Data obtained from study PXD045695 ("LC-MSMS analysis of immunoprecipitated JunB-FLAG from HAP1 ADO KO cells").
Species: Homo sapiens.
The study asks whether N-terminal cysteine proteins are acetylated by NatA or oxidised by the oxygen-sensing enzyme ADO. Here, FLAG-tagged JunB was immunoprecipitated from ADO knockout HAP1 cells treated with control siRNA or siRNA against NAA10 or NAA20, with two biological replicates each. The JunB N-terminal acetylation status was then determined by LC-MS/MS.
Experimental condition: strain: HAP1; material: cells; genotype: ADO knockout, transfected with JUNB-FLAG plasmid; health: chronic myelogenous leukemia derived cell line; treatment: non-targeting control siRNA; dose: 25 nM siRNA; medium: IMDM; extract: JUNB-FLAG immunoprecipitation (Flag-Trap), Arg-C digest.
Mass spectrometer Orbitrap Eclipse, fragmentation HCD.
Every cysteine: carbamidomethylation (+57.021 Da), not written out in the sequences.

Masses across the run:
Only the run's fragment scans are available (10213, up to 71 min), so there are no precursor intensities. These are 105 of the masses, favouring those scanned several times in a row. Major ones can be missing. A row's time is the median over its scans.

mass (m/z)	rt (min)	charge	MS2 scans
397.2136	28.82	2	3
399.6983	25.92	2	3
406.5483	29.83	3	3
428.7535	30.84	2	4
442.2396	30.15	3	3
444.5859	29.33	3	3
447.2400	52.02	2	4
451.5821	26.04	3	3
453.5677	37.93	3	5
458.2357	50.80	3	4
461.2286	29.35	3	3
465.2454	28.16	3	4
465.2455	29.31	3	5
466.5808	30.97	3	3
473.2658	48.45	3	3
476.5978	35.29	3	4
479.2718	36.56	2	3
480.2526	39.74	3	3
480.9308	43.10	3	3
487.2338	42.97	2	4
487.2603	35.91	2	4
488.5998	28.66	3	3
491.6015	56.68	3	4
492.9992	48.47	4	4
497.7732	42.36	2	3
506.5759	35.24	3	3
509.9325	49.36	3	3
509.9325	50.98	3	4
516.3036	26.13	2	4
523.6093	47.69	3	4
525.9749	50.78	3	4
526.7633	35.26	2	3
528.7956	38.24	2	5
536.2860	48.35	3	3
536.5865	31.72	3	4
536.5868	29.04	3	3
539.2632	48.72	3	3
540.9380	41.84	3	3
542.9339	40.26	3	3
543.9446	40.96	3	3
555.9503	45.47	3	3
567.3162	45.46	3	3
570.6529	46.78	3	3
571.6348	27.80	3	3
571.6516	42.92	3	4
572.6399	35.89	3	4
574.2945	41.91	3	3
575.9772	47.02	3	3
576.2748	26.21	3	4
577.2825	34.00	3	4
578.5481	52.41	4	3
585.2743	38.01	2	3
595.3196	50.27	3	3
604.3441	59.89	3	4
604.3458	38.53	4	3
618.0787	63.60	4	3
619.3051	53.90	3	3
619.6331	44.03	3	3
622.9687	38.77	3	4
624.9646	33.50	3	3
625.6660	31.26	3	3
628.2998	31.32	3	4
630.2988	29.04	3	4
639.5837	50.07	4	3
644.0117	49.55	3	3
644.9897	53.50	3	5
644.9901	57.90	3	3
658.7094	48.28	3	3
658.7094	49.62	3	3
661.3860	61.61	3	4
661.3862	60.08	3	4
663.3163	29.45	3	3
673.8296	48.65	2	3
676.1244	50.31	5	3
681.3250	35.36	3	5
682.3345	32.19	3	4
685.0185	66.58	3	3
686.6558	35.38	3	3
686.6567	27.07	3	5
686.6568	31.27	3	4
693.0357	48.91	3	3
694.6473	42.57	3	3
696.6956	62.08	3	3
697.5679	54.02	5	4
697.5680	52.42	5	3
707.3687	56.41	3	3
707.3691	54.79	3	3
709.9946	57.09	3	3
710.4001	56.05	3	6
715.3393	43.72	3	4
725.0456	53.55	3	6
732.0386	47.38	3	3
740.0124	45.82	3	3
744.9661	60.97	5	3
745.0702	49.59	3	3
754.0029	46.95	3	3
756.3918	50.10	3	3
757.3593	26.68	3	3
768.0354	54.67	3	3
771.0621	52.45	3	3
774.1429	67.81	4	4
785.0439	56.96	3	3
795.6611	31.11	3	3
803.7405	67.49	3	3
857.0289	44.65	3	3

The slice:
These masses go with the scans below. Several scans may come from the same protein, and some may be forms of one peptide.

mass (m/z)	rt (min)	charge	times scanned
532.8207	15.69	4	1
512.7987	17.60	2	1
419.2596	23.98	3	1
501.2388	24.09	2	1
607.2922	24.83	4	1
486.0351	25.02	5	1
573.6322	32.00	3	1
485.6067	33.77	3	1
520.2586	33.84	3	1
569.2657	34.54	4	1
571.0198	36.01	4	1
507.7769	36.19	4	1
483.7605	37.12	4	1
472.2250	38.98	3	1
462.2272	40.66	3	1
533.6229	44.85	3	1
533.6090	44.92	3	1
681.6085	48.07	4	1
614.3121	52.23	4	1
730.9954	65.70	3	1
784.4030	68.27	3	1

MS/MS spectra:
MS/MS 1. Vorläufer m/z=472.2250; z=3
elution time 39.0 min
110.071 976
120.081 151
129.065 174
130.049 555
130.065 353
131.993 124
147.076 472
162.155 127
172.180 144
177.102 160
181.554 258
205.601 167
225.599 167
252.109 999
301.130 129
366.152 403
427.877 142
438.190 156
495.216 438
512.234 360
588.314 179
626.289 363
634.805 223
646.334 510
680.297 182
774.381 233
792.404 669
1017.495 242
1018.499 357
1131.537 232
Candidate: HNWGQGFRLGDQ
Probability correct: 0.99
Alternatives: none
Source protein: Derlin-1 (DERL1, Q9BUN8)
Fragment ions:
110.071,imm H
120.081,imm F
129.065,y1-H2O+
130.049,y1-NH3+
147.076,y1+
252.109,b2+
301.130,NW internal
438.190,b3+
495.216,b4+
588.314,y5+
626.289,b11-NH3++
634.805,b11++
680.297,b6+
774.381,y7-H2O+
792.404,y7+

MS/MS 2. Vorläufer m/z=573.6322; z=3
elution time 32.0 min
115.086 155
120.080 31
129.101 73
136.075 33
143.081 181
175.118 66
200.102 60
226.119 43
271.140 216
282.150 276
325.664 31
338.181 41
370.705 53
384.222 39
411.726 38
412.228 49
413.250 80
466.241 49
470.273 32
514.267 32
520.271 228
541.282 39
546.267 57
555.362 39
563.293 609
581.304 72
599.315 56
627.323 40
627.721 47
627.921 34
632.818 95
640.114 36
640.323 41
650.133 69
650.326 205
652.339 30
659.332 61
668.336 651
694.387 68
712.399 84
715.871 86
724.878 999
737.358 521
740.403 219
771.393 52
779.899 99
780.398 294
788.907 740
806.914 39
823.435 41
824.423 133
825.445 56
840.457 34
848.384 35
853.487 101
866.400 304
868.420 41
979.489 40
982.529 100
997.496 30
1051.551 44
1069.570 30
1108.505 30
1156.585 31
Candidate: AAQLAREIESSPQYR
Probability correct: 0.99
Alternatives: none
Source protein: Ataxin-2-like protein (ATXN2L, Q8WWM7)
Fragment ions:
115.086,a2+
136.075,imm Y
143.081,b2+
175.118,y1+
200.102,AQ internal
226.119,PQ internal
271.140,b3+
282.150,y4++
325.664,y5++
338.181,y2+
370.705,b7++
384.222,b4+
466.241,y3+
470.273,LARE internal
546.267,y4-NH3+
563.293,y4+
627.323,b12++
632.818,y10++
650.326,y5+
659.332,y11-H2O++
668.336,y11++
715.871,y12-H2O++
724.878,y12++
737.358,y6+
740.403,b7+
779.899,y13-H2O++
780.398,y13-NH3++
788.907,y13++
824.423,y14++
848.384,y7-H2O+
853.487,b8+
866.400,y7+
979.489,y8+
982.529,b9+
1051.551,b10-H2O+
1069.570,b10+
1156.585,b11+

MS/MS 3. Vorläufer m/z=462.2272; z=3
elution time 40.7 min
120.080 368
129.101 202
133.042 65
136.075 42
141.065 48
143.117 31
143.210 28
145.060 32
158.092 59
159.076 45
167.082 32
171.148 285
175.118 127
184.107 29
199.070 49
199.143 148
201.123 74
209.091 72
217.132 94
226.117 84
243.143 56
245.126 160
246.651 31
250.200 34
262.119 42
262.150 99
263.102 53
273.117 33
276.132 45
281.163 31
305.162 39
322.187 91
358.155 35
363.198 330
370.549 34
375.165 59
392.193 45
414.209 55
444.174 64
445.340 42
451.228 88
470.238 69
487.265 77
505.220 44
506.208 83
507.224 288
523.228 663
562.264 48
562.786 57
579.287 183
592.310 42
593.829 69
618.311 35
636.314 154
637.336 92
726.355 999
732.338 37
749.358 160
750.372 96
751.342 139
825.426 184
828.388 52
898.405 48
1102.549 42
Candidate: NKPFFDICTSR
Probability correct: 0.99
Alternatives: none
Source protein: mRNA-capping enzyme (RNGTT, O60942)
Fragment ions:
120.080,imm F
133.042,imm C(cam)
158.092,y1-NH3+
175.118,y1+
226.117,b2-NH3+
243.143,b2+
245.126,y2-NH3+
262.119,y4++
262.150,y2+
263.102,FD internal
322.187,b3-H2O+
363.198,y3+
392.193,PFF internal
470.238,b4-NH3+
487.265,b4+
505.220,y4-H2O+
507.224,PFFD internal
523.228,y4+
562.264,b9++
636.314,y5+
732.338,b6-NH3+
749.358,b6+
751.342,y6+
898.405,y7+

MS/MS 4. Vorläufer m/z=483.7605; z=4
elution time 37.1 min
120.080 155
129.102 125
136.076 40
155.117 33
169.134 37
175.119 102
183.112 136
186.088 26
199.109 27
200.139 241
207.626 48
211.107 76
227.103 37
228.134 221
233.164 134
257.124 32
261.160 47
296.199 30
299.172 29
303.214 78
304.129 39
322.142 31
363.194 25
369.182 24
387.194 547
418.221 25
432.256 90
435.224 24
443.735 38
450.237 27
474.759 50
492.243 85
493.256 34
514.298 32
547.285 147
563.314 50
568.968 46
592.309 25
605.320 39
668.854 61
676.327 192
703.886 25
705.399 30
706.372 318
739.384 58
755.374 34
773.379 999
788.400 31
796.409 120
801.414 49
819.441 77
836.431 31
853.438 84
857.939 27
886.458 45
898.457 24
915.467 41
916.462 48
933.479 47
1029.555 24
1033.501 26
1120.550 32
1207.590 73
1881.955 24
Candidate: LNINAAKSSFLPEDEKR
Probability correct: 0.99
Alternatives: none
Source protein: Adenosine deaminase (ADA, P00813)
Fragment ions:
120.080,imm F
175.119,y1+
186.088,NA internal
199.109,PE-CO internal
200.139,a2+
207.626,y3-H2O++
211.107,b2-NH3+
227.103,PE internal
228.134,b2+
233.164,FL-CO internal
257.124,NAA internal
261.160,FL internal
299.172,INA internal
303.214,y2+
304.129,SSF-H2O internal
322.142,SSF internal
387.194,y6++
432.256,y3+
435.224,y7-NH3++
443.735,y7++
450.237,KSSF internal
493.256,y13+++
547.285,y4+
568.968,y15+++
676.327,y5+
739.384,y13++
755.374,y6-H2O+
773.379,y6+
796.409,y14++
886.458,y7+
1120.550,y9+
1207.590,y10+

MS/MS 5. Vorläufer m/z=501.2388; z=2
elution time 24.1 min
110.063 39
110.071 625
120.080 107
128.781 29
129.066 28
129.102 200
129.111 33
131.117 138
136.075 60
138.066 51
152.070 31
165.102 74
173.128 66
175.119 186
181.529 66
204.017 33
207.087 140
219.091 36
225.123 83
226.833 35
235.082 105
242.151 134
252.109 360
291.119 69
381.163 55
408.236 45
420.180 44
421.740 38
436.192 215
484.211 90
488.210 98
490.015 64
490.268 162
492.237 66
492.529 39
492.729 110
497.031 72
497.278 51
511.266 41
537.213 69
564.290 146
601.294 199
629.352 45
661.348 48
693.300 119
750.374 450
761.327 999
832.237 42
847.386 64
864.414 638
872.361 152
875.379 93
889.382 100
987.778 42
Candidate: HNWGQGFR
Probability correct: 0.99
Alternatives: none
Source protein: Derlin-1 (DERL1, Q9BUN8)
Fragment ions:
110.071,imm H
120.080,imm F
175.119,y1+
235.082,b2-NH3+
252.109,b2+
420.180,b3-H2O+
492.237,p-H2O++
492.729,p-NH3++
564.290,y5+
750.374,y6+
847.386,y7-NH3+
864.414,y7+

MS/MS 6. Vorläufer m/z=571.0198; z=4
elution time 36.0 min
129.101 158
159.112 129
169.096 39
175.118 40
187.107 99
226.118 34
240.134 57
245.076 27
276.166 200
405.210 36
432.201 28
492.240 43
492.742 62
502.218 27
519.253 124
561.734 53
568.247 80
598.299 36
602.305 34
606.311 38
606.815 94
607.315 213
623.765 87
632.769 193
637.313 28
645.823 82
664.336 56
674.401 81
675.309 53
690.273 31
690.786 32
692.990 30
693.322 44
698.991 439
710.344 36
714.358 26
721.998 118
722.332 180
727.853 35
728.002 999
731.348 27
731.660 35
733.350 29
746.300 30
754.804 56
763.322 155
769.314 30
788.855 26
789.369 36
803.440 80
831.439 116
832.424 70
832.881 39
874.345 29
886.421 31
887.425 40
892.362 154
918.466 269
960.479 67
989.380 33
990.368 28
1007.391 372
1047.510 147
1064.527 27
Candidate: VSAIRFVEDEKDEEDNETR
Probability correct: 0.99
Alternatives: none
Source protein: Leucine-rich repeat-containing protein 1 (LRRC1, Q9BTT6)
Fragment ions:
159.112,a2+
169.096,b2-H2O+
175.118,y1+
187.107,b2+
240.134,b3-H2O+
245.076,ED internal
276.166,y2+
405.210,y3+
502.218,EDEK internal
519.253,y4+
568.247,y9++
623.765,y10-H2O++
632.769,y10++
674.401,b6+
675.309,y16+++
698.991,y17+++
728.002,y18+++
746.300,y6-NH3+
754.804,y12++
763.322,y6+
892.362,y7+
989.380,y8-H2O+
990.368,y8-NH3+
1007.391,y8+

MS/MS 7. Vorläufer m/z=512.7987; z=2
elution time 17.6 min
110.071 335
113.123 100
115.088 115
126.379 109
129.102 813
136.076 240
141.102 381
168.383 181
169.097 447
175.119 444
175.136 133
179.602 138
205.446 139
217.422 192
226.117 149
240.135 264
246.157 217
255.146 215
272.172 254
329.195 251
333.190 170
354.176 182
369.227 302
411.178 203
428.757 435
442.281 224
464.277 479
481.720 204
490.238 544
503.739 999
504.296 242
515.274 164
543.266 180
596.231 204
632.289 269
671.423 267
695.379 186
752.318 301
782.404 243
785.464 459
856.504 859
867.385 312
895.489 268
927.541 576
Candidate: PAANTKIGPR
Probability correct: 0.99
Alternatives: none
Source protein: Small ribosomal subunit protein eS8 (RPS8, P62241)
Fragment ions:
141.102,a2+
169.097,b2+
175.119,y1+
240.135,b3+
255.146,y2-NH3+
272.172,y2+
329.195,y3+
354.176,b4+
428.757,y8++
442.281,y4+
464.277,y9++
671.423,y6+
785.464,y7+
856.504,y8+
927.541,y9+

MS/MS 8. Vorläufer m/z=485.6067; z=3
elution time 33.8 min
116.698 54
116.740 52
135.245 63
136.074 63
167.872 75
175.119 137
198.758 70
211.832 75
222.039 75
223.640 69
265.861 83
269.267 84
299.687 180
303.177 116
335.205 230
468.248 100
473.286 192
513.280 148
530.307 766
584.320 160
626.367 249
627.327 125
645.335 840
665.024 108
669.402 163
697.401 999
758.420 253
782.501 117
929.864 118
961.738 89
Candidate: LQRDLALDGGLQR
Probability correct: 0.99
Alternatives: none
Source protein: Partitioning defective 6 homolog gamma (PARD6G, Q9BYG4)
Fragment ions:
175.119,y1+
303.177,y2+
473.286,y4+
513.280,b4+
530.307,y5+
626.367,b5+
627.327,y6-H2O+
645.335,y6+
697.401,b6+
758.420,y7+

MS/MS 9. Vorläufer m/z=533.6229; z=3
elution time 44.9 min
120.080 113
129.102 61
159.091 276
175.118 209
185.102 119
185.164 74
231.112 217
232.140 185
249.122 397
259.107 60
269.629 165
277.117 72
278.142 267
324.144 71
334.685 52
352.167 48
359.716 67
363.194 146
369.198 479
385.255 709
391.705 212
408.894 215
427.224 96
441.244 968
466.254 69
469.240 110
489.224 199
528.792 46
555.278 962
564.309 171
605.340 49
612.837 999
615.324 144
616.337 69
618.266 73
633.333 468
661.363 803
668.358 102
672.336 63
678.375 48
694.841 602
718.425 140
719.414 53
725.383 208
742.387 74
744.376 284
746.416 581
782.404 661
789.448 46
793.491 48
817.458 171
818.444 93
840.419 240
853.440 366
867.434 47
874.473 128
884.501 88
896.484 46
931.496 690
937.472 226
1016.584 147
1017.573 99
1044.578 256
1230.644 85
Candidate: IREFSLAGGIWHGR
Probability correct: 0.99
Alternatives: none
Source protein: Ataxin-2-like protein (ATXN2L, Q8WWM7)
Fragment ions:
120.080,imm F
159.091,imm W
175.118,y1+
185.102,y3++
232.140,y2+
249.122,EF-CO internal
259.107,EF-H2O internal
269.629,y4-NH3++
277.117,EF internal
278.142,y4++
324.144,WH internal
334.685,y5++
363.194,y6++
369.198,y3+
391.705,y7++
427.224,y8++
466.254,b9++
555.278,y4+
605.340,a5+
615.324,b5-H2O+
633.333,b5+
668.358,y5+
718.425,a6+
725.383,y6+
746.416,b6+
782.404,y7+
817.458,b7+
853.440,y8+
874.473,b8+
931.496,b9+
1016.584,a10+
1044.578,b10+

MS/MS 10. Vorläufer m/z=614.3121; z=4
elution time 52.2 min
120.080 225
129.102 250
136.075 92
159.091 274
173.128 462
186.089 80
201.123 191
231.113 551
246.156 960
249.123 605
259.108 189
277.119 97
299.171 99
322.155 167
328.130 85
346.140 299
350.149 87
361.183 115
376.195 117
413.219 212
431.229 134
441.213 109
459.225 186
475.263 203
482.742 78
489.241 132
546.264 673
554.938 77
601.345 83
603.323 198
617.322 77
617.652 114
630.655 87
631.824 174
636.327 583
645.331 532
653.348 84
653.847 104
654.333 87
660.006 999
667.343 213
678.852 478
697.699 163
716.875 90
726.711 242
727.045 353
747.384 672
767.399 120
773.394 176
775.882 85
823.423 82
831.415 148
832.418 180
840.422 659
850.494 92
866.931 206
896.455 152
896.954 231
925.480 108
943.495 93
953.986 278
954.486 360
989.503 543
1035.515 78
Candidate: EFSLAGGIWHGRAEGLQVGQDAR
Probability correct: 0.99
Alternatives: none
Source protein: Ataxin-2-like protein (ATXN2L, Q8WWM7)
Fragment ions:
120.080,imm F
159.091,imm W
173.128,SL-CO internal
186.089,GQ internal
201.123,SL internal
246.156,y2+
249.123,a2+
259.108,b2-H2O+
277.119,b2+
299.171,GLQ internal
346.140,b3-H2O+
361.183,y3+
459.225,b4-H2O+
489.241,y4+
546.264,y5+
617.322,y17+++
617.652,y17+++ 13C
636.327,y18+++
645.331,y6+
660.006,y19+++
678.852,y13++
697.699,y20+++
726.711,y21+++
727.045,y21+++ 13C
747.384,y14++
773.394,y7+
775.882,b15-H2O++
831.415,y15-H2O++
832.418,b16-H2O++
840.422,y15++
896.455,b17-H2O++
896.954,b17-H2O++ 13C
925.480,y17++
943.495,y9+
953.986,y18++
954.486,y18++ 13C
989.503,y19++

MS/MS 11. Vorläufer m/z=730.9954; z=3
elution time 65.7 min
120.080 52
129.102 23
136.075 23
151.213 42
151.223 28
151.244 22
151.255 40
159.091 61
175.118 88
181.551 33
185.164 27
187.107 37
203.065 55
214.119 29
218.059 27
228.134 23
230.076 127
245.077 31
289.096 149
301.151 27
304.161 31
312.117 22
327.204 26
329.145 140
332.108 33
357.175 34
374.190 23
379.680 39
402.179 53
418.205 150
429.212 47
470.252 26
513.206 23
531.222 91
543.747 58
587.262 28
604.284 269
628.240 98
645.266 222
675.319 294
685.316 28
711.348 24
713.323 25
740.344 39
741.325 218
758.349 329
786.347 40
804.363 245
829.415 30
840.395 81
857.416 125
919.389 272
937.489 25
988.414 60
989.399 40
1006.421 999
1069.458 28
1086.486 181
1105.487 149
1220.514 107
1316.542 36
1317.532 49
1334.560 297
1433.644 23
Candidate: CGALENLVNDVSDEAWNER
Probability correct: 0.99
Alternatives: none
Source protein: Leucine-rich repeat-containing protein 1 (LRRC1, Q9BTT6)
Fragment ions:
159.091,imm W
175.118,y1+
187.107,VS internal
203.065,SD internal
214.119,VN internal
218.059,b2+
228.134,NL internal
230.076,ND internal
245.077,DE internal
289.096,b3+
304.161,y2+
327.204,NLV internal
329.145,VND internal
332.108,SDE internal
357.175,LEN internal
402.179,b4+
418.205,y3+
513.206,b5-H2O+
531.222,b5+
587.262,y4-NH3+
604.284,y4+
628.240,b6-NH3+
645.266,b6+
675.319,y5+
740.344,b7-H2O+
741.325,b7-NH3+
758.349,b7+
786.347,y6-H2O+
804.363,y6+
840.395,b8-NH3+
857.416,b8+
919.389,y7+
988.414,y8-H2O+
989.399,y8-NH3+
1006.421,y8+
1069.458,b10-NH3+
1086.486,b10+
1105.487,y9+
1220.514,y10+
1316.542,y11-H2O+
1317.532,y11-NH3+
1334.560,y11+

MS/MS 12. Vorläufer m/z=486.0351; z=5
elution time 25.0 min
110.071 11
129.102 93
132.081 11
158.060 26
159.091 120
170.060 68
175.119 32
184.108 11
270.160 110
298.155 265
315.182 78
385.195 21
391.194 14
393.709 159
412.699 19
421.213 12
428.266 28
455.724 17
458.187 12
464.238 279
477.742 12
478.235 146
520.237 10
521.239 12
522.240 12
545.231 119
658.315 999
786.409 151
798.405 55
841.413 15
Candidate: NDMNAAKGLDSNKNEVNHAIDR
Probability correct: 0.60
Alternatives: another sequence or form, probability 0.40
Source protein: Leucine-rich repeat-containing protein 1 (LRRC1, Q9BTT6), if the peptide is right
Fragment ions:
110.071,imm H
175.119,y1+
841.413,y15++

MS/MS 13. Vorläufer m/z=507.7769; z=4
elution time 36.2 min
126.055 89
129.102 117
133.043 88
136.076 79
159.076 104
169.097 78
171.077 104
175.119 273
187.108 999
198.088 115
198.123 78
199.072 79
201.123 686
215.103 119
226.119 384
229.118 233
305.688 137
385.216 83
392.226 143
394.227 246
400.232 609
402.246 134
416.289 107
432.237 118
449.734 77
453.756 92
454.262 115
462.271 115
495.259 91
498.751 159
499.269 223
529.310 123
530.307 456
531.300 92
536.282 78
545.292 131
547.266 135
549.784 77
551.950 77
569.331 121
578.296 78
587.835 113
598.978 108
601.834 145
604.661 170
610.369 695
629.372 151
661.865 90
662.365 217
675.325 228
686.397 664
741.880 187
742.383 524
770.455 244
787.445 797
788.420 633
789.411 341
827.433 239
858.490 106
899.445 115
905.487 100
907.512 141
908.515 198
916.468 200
Candidate: ESPSLASREGKYIPLPQR
Probability correct: 0.60
Alternatives: another sequence or form, probability 0.40
Source protein: Ataxin-2-like protein (ATXN2L, Q8WWM7), if the peptide is right
Fragment ions:
136.076,imm Y
175.119,y1+
199.072,b2-H2O+
305.688,y5++
400.232,y3+
453.756,y16++++
610.369,y5+

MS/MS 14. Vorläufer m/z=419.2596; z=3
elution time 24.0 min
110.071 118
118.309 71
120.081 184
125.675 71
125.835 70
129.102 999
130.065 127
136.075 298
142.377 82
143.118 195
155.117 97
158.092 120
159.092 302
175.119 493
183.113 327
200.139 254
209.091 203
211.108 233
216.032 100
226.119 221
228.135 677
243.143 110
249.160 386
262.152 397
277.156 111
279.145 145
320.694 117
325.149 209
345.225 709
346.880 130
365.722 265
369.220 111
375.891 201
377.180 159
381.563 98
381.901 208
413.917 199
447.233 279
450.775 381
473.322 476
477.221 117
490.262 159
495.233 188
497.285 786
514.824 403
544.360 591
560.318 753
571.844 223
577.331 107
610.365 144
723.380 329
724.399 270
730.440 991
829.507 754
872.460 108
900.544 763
Candidate: LNKAVWAKGIR
Probability correct: 0.99
Alternatives: none
Source protein: Large ribosomal subunit protein eL31 (RPL31, P62899)
Fragment ions:
158.092,y1-NH3+
159.092,imm W
175.119,y1+
200.139,a2+
211.108,b2-NH3+
228.135,b2+
345.225,y3+
365.722,y6++
381.563,y10+++
450.775,y8++
473.322,y4+
514.824,y9++
544.360,y5+
571.844,y10++
730.440,y6+
829.507,y7+
900.544,y8+

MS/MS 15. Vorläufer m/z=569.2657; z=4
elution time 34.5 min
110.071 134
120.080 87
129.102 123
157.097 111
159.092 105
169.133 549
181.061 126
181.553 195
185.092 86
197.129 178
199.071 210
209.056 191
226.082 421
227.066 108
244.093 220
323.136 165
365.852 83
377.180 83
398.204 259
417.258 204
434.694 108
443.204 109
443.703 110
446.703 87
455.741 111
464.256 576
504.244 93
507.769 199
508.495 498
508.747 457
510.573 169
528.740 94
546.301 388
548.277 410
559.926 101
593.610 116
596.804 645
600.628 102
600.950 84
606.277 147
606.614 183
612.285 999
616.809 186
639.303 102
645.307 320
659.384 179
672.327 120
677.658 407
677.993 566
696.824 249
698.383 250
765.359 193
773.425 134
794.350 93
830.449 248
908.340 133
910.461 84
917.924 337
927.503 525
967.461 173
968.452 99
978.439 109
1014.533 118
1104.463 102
Candidate: ENPVGTFHCSMSPGNLEKNR
Probability correct: 0.99
Alternatives: none
Source protein: Tyrosine-protein phosphatase non-receptor type 9 (PTPN9, P43378)
Fragment ions:
110.071,imm H
120.080,imm F
129.102,VG-CO internal
157.097,VG internal
169.133,PV-CO internal
185.092,SP internal
197.129,PV internal
226.082,b2-H2O+
227.066,b2-NH3+
244.093,b2+
323.136,b3-H2O+
417.258,y3+
443.204,GTFH internal
455.741,y8-NH3++
464.256,y8++
507.769,y9++
508.495,y18++++
508.747,y18++++ 13C
510.573,y13+++
546.301,y4+
612.285,y16+++
616.809,y11++
645.307,y17+++
659.384,y5+
677.658,y18+++
677.993,y18+++ 13C
696.824,y12++
765.359,y13++
773.425,y6+
830.449,y7+
917.924,y16++
927.503,y8+
967.461,y17++
1014.533,y9+

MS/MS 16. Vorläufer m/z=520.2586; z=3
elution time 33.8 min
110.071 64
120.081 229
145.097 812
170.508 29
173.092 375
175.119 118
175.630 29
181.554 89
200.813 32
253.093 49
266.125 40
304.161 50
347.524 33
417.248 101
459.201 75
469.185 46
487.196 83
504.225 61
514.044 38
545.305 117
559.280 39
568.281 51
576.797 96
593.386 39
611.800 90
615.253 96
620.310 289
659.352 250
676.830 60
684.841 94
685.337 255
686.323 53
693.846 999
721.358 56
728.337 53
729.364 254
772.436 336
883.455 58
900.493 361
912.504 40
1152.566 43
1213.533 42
Candidate: TAFSDHQLNQLER
Probability correct: 0.99
Alternatives: none
Source protein: BarH-like 2 homeobox protein (BARHL2, Q9NY43)
Fragment ions:
110.071,imm H
120.081,imm F
145.097,a2+
173.092,b2+
175.119,y1+
253.093,DH internal
266.125,HQ internal
304.161,y2+
417.248,y3+
487.196,FSDH internal
545.305,y4+
568.281,y9-NH3++
576.797,y9++
611.800,y10-NH3++
620.310,y10++
659.352,y5+
684.841,y11-H2O++
685.337,y11-NH3++
693.846,y11++
729.364,y12++
772.436,y6+
883.455,y7-NH3+
900.493,y7+
1152.566,y9+

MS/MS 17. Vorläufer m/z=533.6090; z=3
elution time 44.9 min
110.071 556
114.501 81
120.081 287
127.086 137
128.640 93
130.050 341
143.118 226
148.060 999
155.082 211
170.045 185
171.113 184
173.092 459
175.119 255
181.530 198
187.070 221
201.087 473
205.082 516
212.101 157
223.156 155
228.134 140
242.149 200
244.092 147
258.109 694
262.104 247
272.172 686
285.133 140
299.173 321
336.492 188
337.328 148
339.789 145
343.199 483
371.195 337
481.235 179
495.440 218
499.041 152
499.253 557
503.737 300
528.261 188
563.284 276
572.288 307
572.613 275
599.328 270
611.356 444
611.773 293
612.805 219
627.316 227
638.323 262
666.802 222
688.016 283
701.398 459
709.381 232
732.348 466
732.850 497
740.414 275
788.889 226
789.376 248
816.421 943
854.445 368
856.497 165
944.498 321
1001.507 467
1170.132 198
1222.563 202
Candidate: AEGLQVGQDARVLGGE
Probability correct: 0.99
Alternatives: none
Source protein: Ataxin-2-like protein (ATXN2L, Q8WWM7)
Fragment ions:
130.050,y1-H2O+
143.118,GL-CO internal
148.060,y1+
171.113,GL internal
173.092,a2+
187.070,y2-H2O+
201.087,b2+
205.082,y2+
228.134,QV internal
242.149,LQ internal
244.092,y3-H2O+
258.109,b3+
262.104,y3+
299.173,GLQ internal
343.199,a4+
371.195,b4+
481.235,b5-H2O+
499.253,b5+
563.284,b11++
638.323,b7-NH3+
701.398,y7+
816.421,y8+
944.498,y9+
1001.507,y10+

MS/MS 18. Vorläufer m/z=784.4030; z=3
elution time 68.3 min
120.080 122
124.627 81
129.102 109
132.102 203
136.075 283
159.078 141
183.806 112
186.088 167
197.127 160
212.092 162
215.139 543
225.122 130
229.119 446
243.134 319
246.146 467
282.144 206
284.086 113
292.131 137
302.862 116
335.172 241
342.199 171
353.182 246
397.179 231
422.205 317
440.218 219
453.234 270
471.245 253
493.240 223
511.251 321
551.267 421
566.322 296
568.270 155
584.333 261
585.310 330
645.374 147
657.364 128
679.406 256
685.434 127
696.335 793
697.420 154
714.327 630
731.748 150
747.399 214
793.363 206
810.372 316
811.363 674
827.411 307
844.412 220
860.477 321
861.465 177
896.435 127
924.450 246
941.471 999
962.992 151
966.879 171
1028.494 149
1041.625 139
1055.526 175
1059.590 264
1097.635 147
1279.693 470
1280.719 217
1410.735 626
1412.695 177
Candidate: ELLDLLYKAYGMPPSASAGQNL
Probability correct: 0.99
Alternatives: none
Source protein: Adenosine deaminase (ADA, P00813)
Fragment ions:
132.102,y1+
136.075,imm Y
159.078,SA internal
186.088,GQ internal
215.139,a2+
225.122,b2-H2O+
229.119,y2-NH3+
243.134,b2+
246.146,y2+
282.144,PPS internal
292.131,AYG internal
353.182,PPSA internal
453.234,b4-H2O+
471.245,b4+
511.251,PPSASA internal
566.322,b5-H2O+
584.333,b5+
679.406,b6-H2O+
697.420,b6+
844.412,y9+
860.477,b7+
924.450,y10-NH3+
941.471,y10+
1279.693,b11+
1410.735,b12+

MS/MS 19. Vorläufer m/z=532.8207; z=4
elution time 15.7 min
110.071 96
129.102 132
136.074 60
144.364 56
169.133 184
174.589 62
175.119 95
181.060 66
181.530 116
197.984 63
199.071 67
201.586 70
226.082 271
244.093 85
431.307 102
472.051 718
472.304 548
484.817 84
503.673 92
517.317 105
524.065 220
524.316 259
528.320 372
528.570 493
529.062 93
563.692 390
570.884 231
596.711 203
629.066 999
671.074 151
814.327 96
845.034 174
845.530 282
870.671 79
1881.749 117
Candidate: unknown

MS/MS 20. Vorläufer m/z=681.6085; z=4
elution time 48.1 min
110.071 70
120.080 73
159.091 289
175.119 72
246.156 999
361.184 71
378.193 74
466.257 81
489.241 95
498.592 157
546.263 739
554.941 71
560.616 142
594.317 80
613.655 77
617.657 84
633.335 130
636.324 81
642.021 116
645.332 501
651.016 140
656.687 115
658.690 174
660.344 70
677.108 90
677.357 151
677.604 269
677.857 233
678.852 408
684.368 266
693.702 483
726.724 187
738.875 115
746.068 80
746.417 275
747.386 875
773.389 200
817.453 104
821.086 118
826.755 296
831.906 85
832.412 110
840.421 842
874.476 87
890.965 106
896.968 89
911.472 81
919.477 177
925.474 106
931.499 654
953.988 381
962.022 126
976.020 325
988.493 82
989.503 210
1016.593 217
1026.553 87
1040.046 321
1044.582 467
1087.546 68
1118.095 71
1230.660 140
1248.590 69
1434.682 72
Against scan 10, the neutral mass is about 269.19 Da heavier. Recurring here: that scan's y7+, y13++, y14++, y15++, y17++, y18++, y18+++ and y19++.
Candidate: IREFSLAGGIWHGRAEGLQVGQDAR
Probability correct: 0.99
Alternatives: none
Source protein: Ataxin-2-like protein (ATXN2L, Q8WWM7)
Fragment ions:
110.071,imm H
120.080,imm F
159.091,imm W
175.119,y1+
246.156,y2+
361.184,y3+
378.193,y7-H2O++
466.257,b9++
489.241,y4+
498.592,y14+++
546.263,y5+
560.616,y15+++
594.317,b16+++
633.335,b5+
636.324,y18+++
645.332,y6+
651.016,b18+++
677.108,p-H2O++++
677.357,p-NH3++++
677.604,p-NH3++++ 13C
677.857,p-NH3++++ 13C2
678.852,y13++
684.368,b12++
693.702,b19+++
726.724,b20+++
738.875,y14-NH3++
746.417,b6+
747.386,y14++
773.389,y7+
817.453,b7+
826.755,b23+++
831.906,y15-NH3++
832.412,y15-NH3++ 13C
840.421,y15++
874.476,b8+
890.965,b16++
896.968,y16++
919.477,b17++
925.474,y17++
931.499,b9+
953.988,y18++
976.020,b18++
989.503,y19++
1016.593,a10+
1040.046,b19++
1044.582,b10+
1118.095,b21++
1230.660,b11+

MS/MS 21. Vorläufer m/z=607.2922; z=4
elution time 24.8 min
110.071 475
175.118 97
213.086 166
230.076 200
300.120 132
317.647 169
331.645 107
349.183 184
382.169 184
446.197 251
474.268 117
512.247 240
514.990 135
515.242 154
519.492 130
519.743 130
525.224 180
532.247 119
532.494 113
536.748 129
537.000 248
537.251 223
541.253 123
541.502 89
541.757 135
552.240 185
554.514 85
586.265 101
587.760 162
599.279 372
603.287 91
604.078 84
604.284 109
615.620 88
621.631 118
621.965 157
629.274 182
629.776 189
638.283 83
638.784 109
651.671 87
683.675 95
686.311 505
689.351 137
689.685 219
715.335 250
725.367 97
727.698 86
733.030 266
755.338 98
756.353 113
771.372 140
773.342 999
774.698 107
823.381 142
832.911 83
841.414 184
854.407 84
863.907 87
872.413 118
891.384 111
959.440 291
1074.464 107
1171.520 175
Candidate: NDMNAAKGLDSNKNEVNHAIDR
Probability correct: 0.90
Alternatives: none
Source protein: Leucine-rich repeat-containing protein 1 (LRRC1, Q9BTT6)
Fragment ions:
110.071,imm H
175.118,y1+
230.076,b2+
474.268,y4+
689.351,y19+++
689.685,y19+++ 13C
725.367,y6+
733.030,y20+++
771.372,y21+++
841.414,y15++
Likely also present: HGAVCHTGAPDATLHTVHPDSVSSSYSSR (5+, m/z 607.48): y3+ 349.183, y4+ 512.247, b5+ 525.224, y5+ 599.279, y6+ 686.311, y7+ 773.342, y8+ 872.413, b9+ 891.384, y9+ 959.440, y10+ 1074.464, y11+ 1171.520

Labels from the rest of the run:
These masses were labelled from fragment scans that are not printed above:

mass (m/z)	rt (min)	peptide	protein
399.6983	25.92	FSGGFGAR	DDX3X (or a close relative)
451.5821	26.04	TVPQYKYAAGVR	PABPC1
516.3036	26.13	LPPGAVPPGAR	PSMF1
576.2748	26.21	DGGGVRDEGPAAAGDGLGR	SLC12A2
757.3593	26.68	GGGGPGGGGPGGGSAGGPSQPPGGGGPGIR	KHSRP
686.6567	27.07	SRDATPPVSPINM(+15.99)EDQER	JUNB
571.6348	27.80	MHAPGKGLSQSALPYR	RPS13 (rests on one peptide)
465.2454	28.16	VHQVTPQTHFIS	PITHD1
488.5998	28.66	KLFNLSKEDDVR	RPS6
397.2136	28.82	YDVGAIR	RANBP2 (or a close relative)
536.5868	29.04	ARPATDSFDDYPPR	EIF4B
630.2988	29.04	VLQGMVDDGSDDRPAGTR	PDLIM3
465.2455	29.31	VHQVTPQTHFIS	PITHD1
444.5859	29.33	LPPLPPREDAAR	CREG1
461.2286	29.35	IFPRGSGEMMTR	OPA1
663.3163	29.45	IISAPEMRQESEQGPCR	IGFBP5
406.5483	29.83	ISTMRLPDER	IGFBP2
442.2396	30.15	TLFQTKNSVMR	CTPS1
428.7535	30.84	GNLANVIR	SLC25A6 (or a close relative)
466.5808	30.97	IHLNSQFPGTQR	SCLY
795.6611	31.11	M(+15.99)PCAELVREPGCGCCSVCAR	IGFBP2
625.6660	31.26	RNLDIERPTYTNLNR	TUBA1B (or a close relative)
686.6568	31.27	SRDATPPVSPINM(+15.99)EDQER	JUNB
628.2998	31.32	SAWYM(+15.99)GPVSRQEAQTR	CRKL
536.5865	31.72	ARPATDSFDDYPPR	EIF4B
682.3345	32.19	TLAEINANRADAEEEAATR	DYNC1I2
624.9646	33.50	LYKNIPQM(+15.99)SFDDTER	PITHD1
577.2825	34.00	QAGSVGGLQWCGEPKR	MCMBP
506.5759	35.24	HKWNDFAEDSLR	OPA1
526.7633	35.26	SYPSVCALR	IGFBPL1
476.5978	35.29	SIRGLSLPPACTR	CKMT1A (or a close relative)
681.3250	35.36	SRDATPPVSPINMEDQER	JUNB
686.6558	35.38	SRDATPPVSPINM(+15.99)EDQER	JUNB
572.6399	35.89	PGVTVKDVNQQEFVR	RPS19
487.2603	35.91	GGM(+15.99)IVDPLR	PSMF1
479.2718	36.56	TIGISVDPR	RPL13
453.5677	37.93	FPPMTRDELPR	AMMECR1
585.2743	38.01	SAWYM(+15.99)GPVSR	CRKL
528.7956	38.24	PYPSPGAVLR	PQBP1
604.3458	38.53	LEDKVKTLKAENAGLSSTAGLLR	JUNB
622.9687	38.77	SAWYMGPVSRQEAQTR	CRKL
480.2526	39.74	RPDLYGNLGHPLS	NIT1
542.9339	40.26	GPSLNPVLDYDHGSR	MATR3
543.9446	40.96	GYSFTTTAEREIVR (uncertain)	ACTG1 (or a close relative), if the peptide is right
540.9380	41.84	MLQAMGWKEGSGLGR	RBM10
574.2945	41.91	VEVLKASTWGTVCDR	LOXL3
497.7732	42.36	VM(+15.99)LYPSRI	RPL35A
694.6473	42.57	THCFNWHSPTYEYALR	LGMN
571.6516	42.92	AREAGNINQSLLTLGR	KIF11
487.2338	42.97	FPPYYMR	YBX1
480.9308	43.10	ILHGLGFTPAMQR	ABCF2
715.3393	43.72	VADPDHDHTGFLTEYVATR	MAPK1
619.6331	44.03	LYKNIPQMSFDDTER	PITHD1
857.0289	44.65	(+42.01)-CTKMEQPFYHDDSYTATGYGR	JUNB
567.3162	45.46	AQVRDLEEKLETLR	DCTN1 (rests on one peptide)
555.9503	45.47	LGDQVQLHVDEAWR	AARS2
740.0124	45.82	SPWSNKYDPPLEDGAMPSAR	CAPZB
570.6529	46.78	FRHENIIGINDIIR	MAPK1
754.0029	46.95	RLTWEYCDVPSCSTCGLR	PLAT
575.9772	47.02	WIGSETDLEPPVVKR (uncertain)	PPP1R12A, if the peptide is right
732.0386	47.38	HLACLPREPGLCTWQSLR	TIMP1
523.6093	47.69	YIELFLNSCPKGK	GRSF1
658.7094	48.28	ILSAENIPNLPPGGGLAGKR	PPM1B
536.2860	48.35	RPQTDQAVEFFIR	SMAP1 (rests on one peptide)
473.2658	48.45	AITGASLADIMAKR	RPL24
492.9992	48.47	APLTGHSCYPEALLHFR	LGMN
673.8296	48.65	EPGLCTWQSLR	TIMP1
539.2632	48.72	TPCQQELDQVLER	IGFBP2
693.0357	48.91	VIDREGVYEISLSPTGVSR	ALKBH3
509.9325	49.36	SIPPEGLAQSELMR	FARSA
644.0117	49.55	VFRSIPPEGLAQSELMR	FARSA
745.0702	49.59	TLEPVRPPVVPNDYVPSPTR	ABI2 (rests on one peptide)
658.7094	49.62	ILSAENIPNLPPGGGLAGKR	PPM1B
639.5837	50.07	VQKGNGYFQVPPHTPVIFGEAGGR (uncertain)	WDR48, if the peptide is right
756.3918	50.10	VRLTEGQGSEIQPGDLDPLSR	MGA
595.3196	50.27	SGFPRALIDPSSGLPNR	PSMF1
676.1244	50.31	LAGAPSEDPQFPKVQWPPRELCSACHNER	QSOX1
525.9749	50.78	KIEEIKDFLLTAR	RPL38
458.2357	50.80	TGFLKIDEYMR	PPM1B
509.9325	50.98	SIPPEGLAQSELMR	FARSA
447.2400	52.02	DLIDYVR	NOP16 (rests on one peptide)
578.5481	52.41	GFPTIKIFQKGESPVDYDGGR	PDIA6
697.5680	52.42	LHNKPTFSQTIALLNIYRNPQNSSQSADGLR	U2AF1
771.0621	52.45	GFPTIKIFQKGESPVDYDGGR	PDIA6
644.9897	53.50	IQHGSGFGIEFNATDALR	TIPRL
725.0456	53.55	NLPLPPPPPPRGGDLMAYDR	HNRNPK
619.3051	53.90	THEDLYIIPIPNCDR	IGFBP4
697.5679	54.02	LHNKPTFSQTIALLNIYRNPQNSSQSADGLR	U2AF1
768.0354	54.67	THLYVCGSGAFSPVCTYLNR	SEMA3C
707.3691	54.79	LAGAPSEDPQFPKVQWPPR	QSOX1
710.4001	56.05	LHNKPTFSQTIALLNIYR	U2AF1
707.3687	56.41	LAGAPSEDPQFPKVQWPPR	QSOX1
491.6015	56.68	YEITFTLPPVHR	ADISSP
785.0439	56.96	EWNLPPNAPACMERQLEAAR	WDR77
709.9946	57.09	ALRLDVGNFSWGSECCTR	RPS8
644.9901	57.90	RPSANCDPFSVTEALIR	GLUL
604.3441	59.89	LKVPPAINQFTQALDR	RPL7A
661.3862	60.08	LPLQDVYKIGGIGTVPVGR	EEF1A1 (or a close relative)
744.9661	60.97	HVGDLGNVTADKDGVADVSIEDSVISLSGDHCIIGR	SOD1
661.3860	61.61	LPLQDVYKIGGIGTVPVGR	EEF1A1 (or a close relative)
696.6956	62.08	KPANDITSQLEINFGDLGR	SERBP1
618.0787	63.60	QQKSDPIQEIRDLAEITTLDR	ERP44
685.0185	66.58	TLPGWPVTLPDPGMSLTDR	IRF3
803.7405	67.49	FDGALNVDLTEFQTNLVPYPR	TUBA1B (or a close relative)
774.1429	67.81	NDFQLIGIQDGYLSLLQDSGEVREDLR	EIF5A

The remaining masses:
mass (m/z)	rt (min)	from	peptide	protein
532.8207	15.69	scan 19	unassigned	-
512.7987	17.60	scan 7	PAANTKIGPR	RPS8
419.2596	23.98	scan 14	LNKAVWAKGIR	RPL31
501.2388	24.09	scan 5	HNWGQGFR	DERL1
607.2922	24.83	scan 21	NDMNAAKGLDSNKNEVNHAIDR	LRRC1
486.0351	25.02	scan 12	NDMNAAKGLDSNKNEVNHAIDR (uncertain)	LRRC1, if the peptide is right
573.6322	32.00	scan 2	AAQLAREIESSPQYR	ATXN2L
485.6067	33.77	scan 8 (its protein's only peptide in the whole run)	LQRDLALDGGLQR	PARD6G (rests on one peptide)
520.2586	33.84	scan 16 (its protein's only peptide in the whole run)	TAFSDHQLNQLER	BARHL2 (rests on one peptide)
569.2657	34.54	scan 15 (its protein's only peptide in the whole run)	ENPVGTFHCSMSPGNLEKNR	PTPN9 (rests on one peptide)
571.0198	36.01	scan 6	VSAIRFVEDEKDEEDNETR	LRRC1
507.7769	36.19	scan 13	ESPSLASREGKYIPLPQR (uncertain)	ATXN2L, if the peptide is right
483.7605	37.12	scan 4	LNINAAKSSFLPEDEKR	ADA
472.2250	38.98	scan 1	HNWGQGFRLGDQ	DERL1
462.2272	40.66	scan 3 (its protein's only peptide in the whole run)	NKPFFDICTSR	RNGTT (rests on one peptide)
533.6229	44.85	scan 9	IREFSLAGGIWHGR	ATXN2L
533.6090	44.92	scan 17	AEGLQVGQDARVLGGE	ATXN2L
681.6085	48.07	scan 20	IREFSLAGGIWHGRAEGLQVGQDAR	ATXN2L
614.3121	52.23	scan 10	EFSLAGGIWHGRAEGLQVGQDAR	ATXN2L
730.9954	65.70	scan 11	CGALENLVNDVSDEAWNER	LRRC1
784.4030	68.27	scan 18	ELLDLLYKAYGMPPSASAGQNL	ADA

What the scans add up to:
- Scans 1 and 5: 2 peptides of Derlin-1 (DERL1, Q9BUN8). These scans cover residues 240-251 of its 251 residues.
- Scans 2, 9, 10, 17 and 20: 5 peptides of Ataxin-2-like protein (ATXN2L, Q8WWM7). These scans cover residues 296-310 and 1046-1075 of its 1075 residues. Scan 13 may belong here too.
- Scans 4 and 18: 2 peptides of Adenosine deaminase (ADA, P00813). These scans cover residues 325-363 of its 363 residues.
- Scans 6, 11 and 21: 3 peptides of Leucine-rich repeat-containing protein 1 (LRRC1, Q9BTT6). These scans cover residues 432-450, 455-473 and 498-519 of its 524 residues. Scan 12 may belong here too.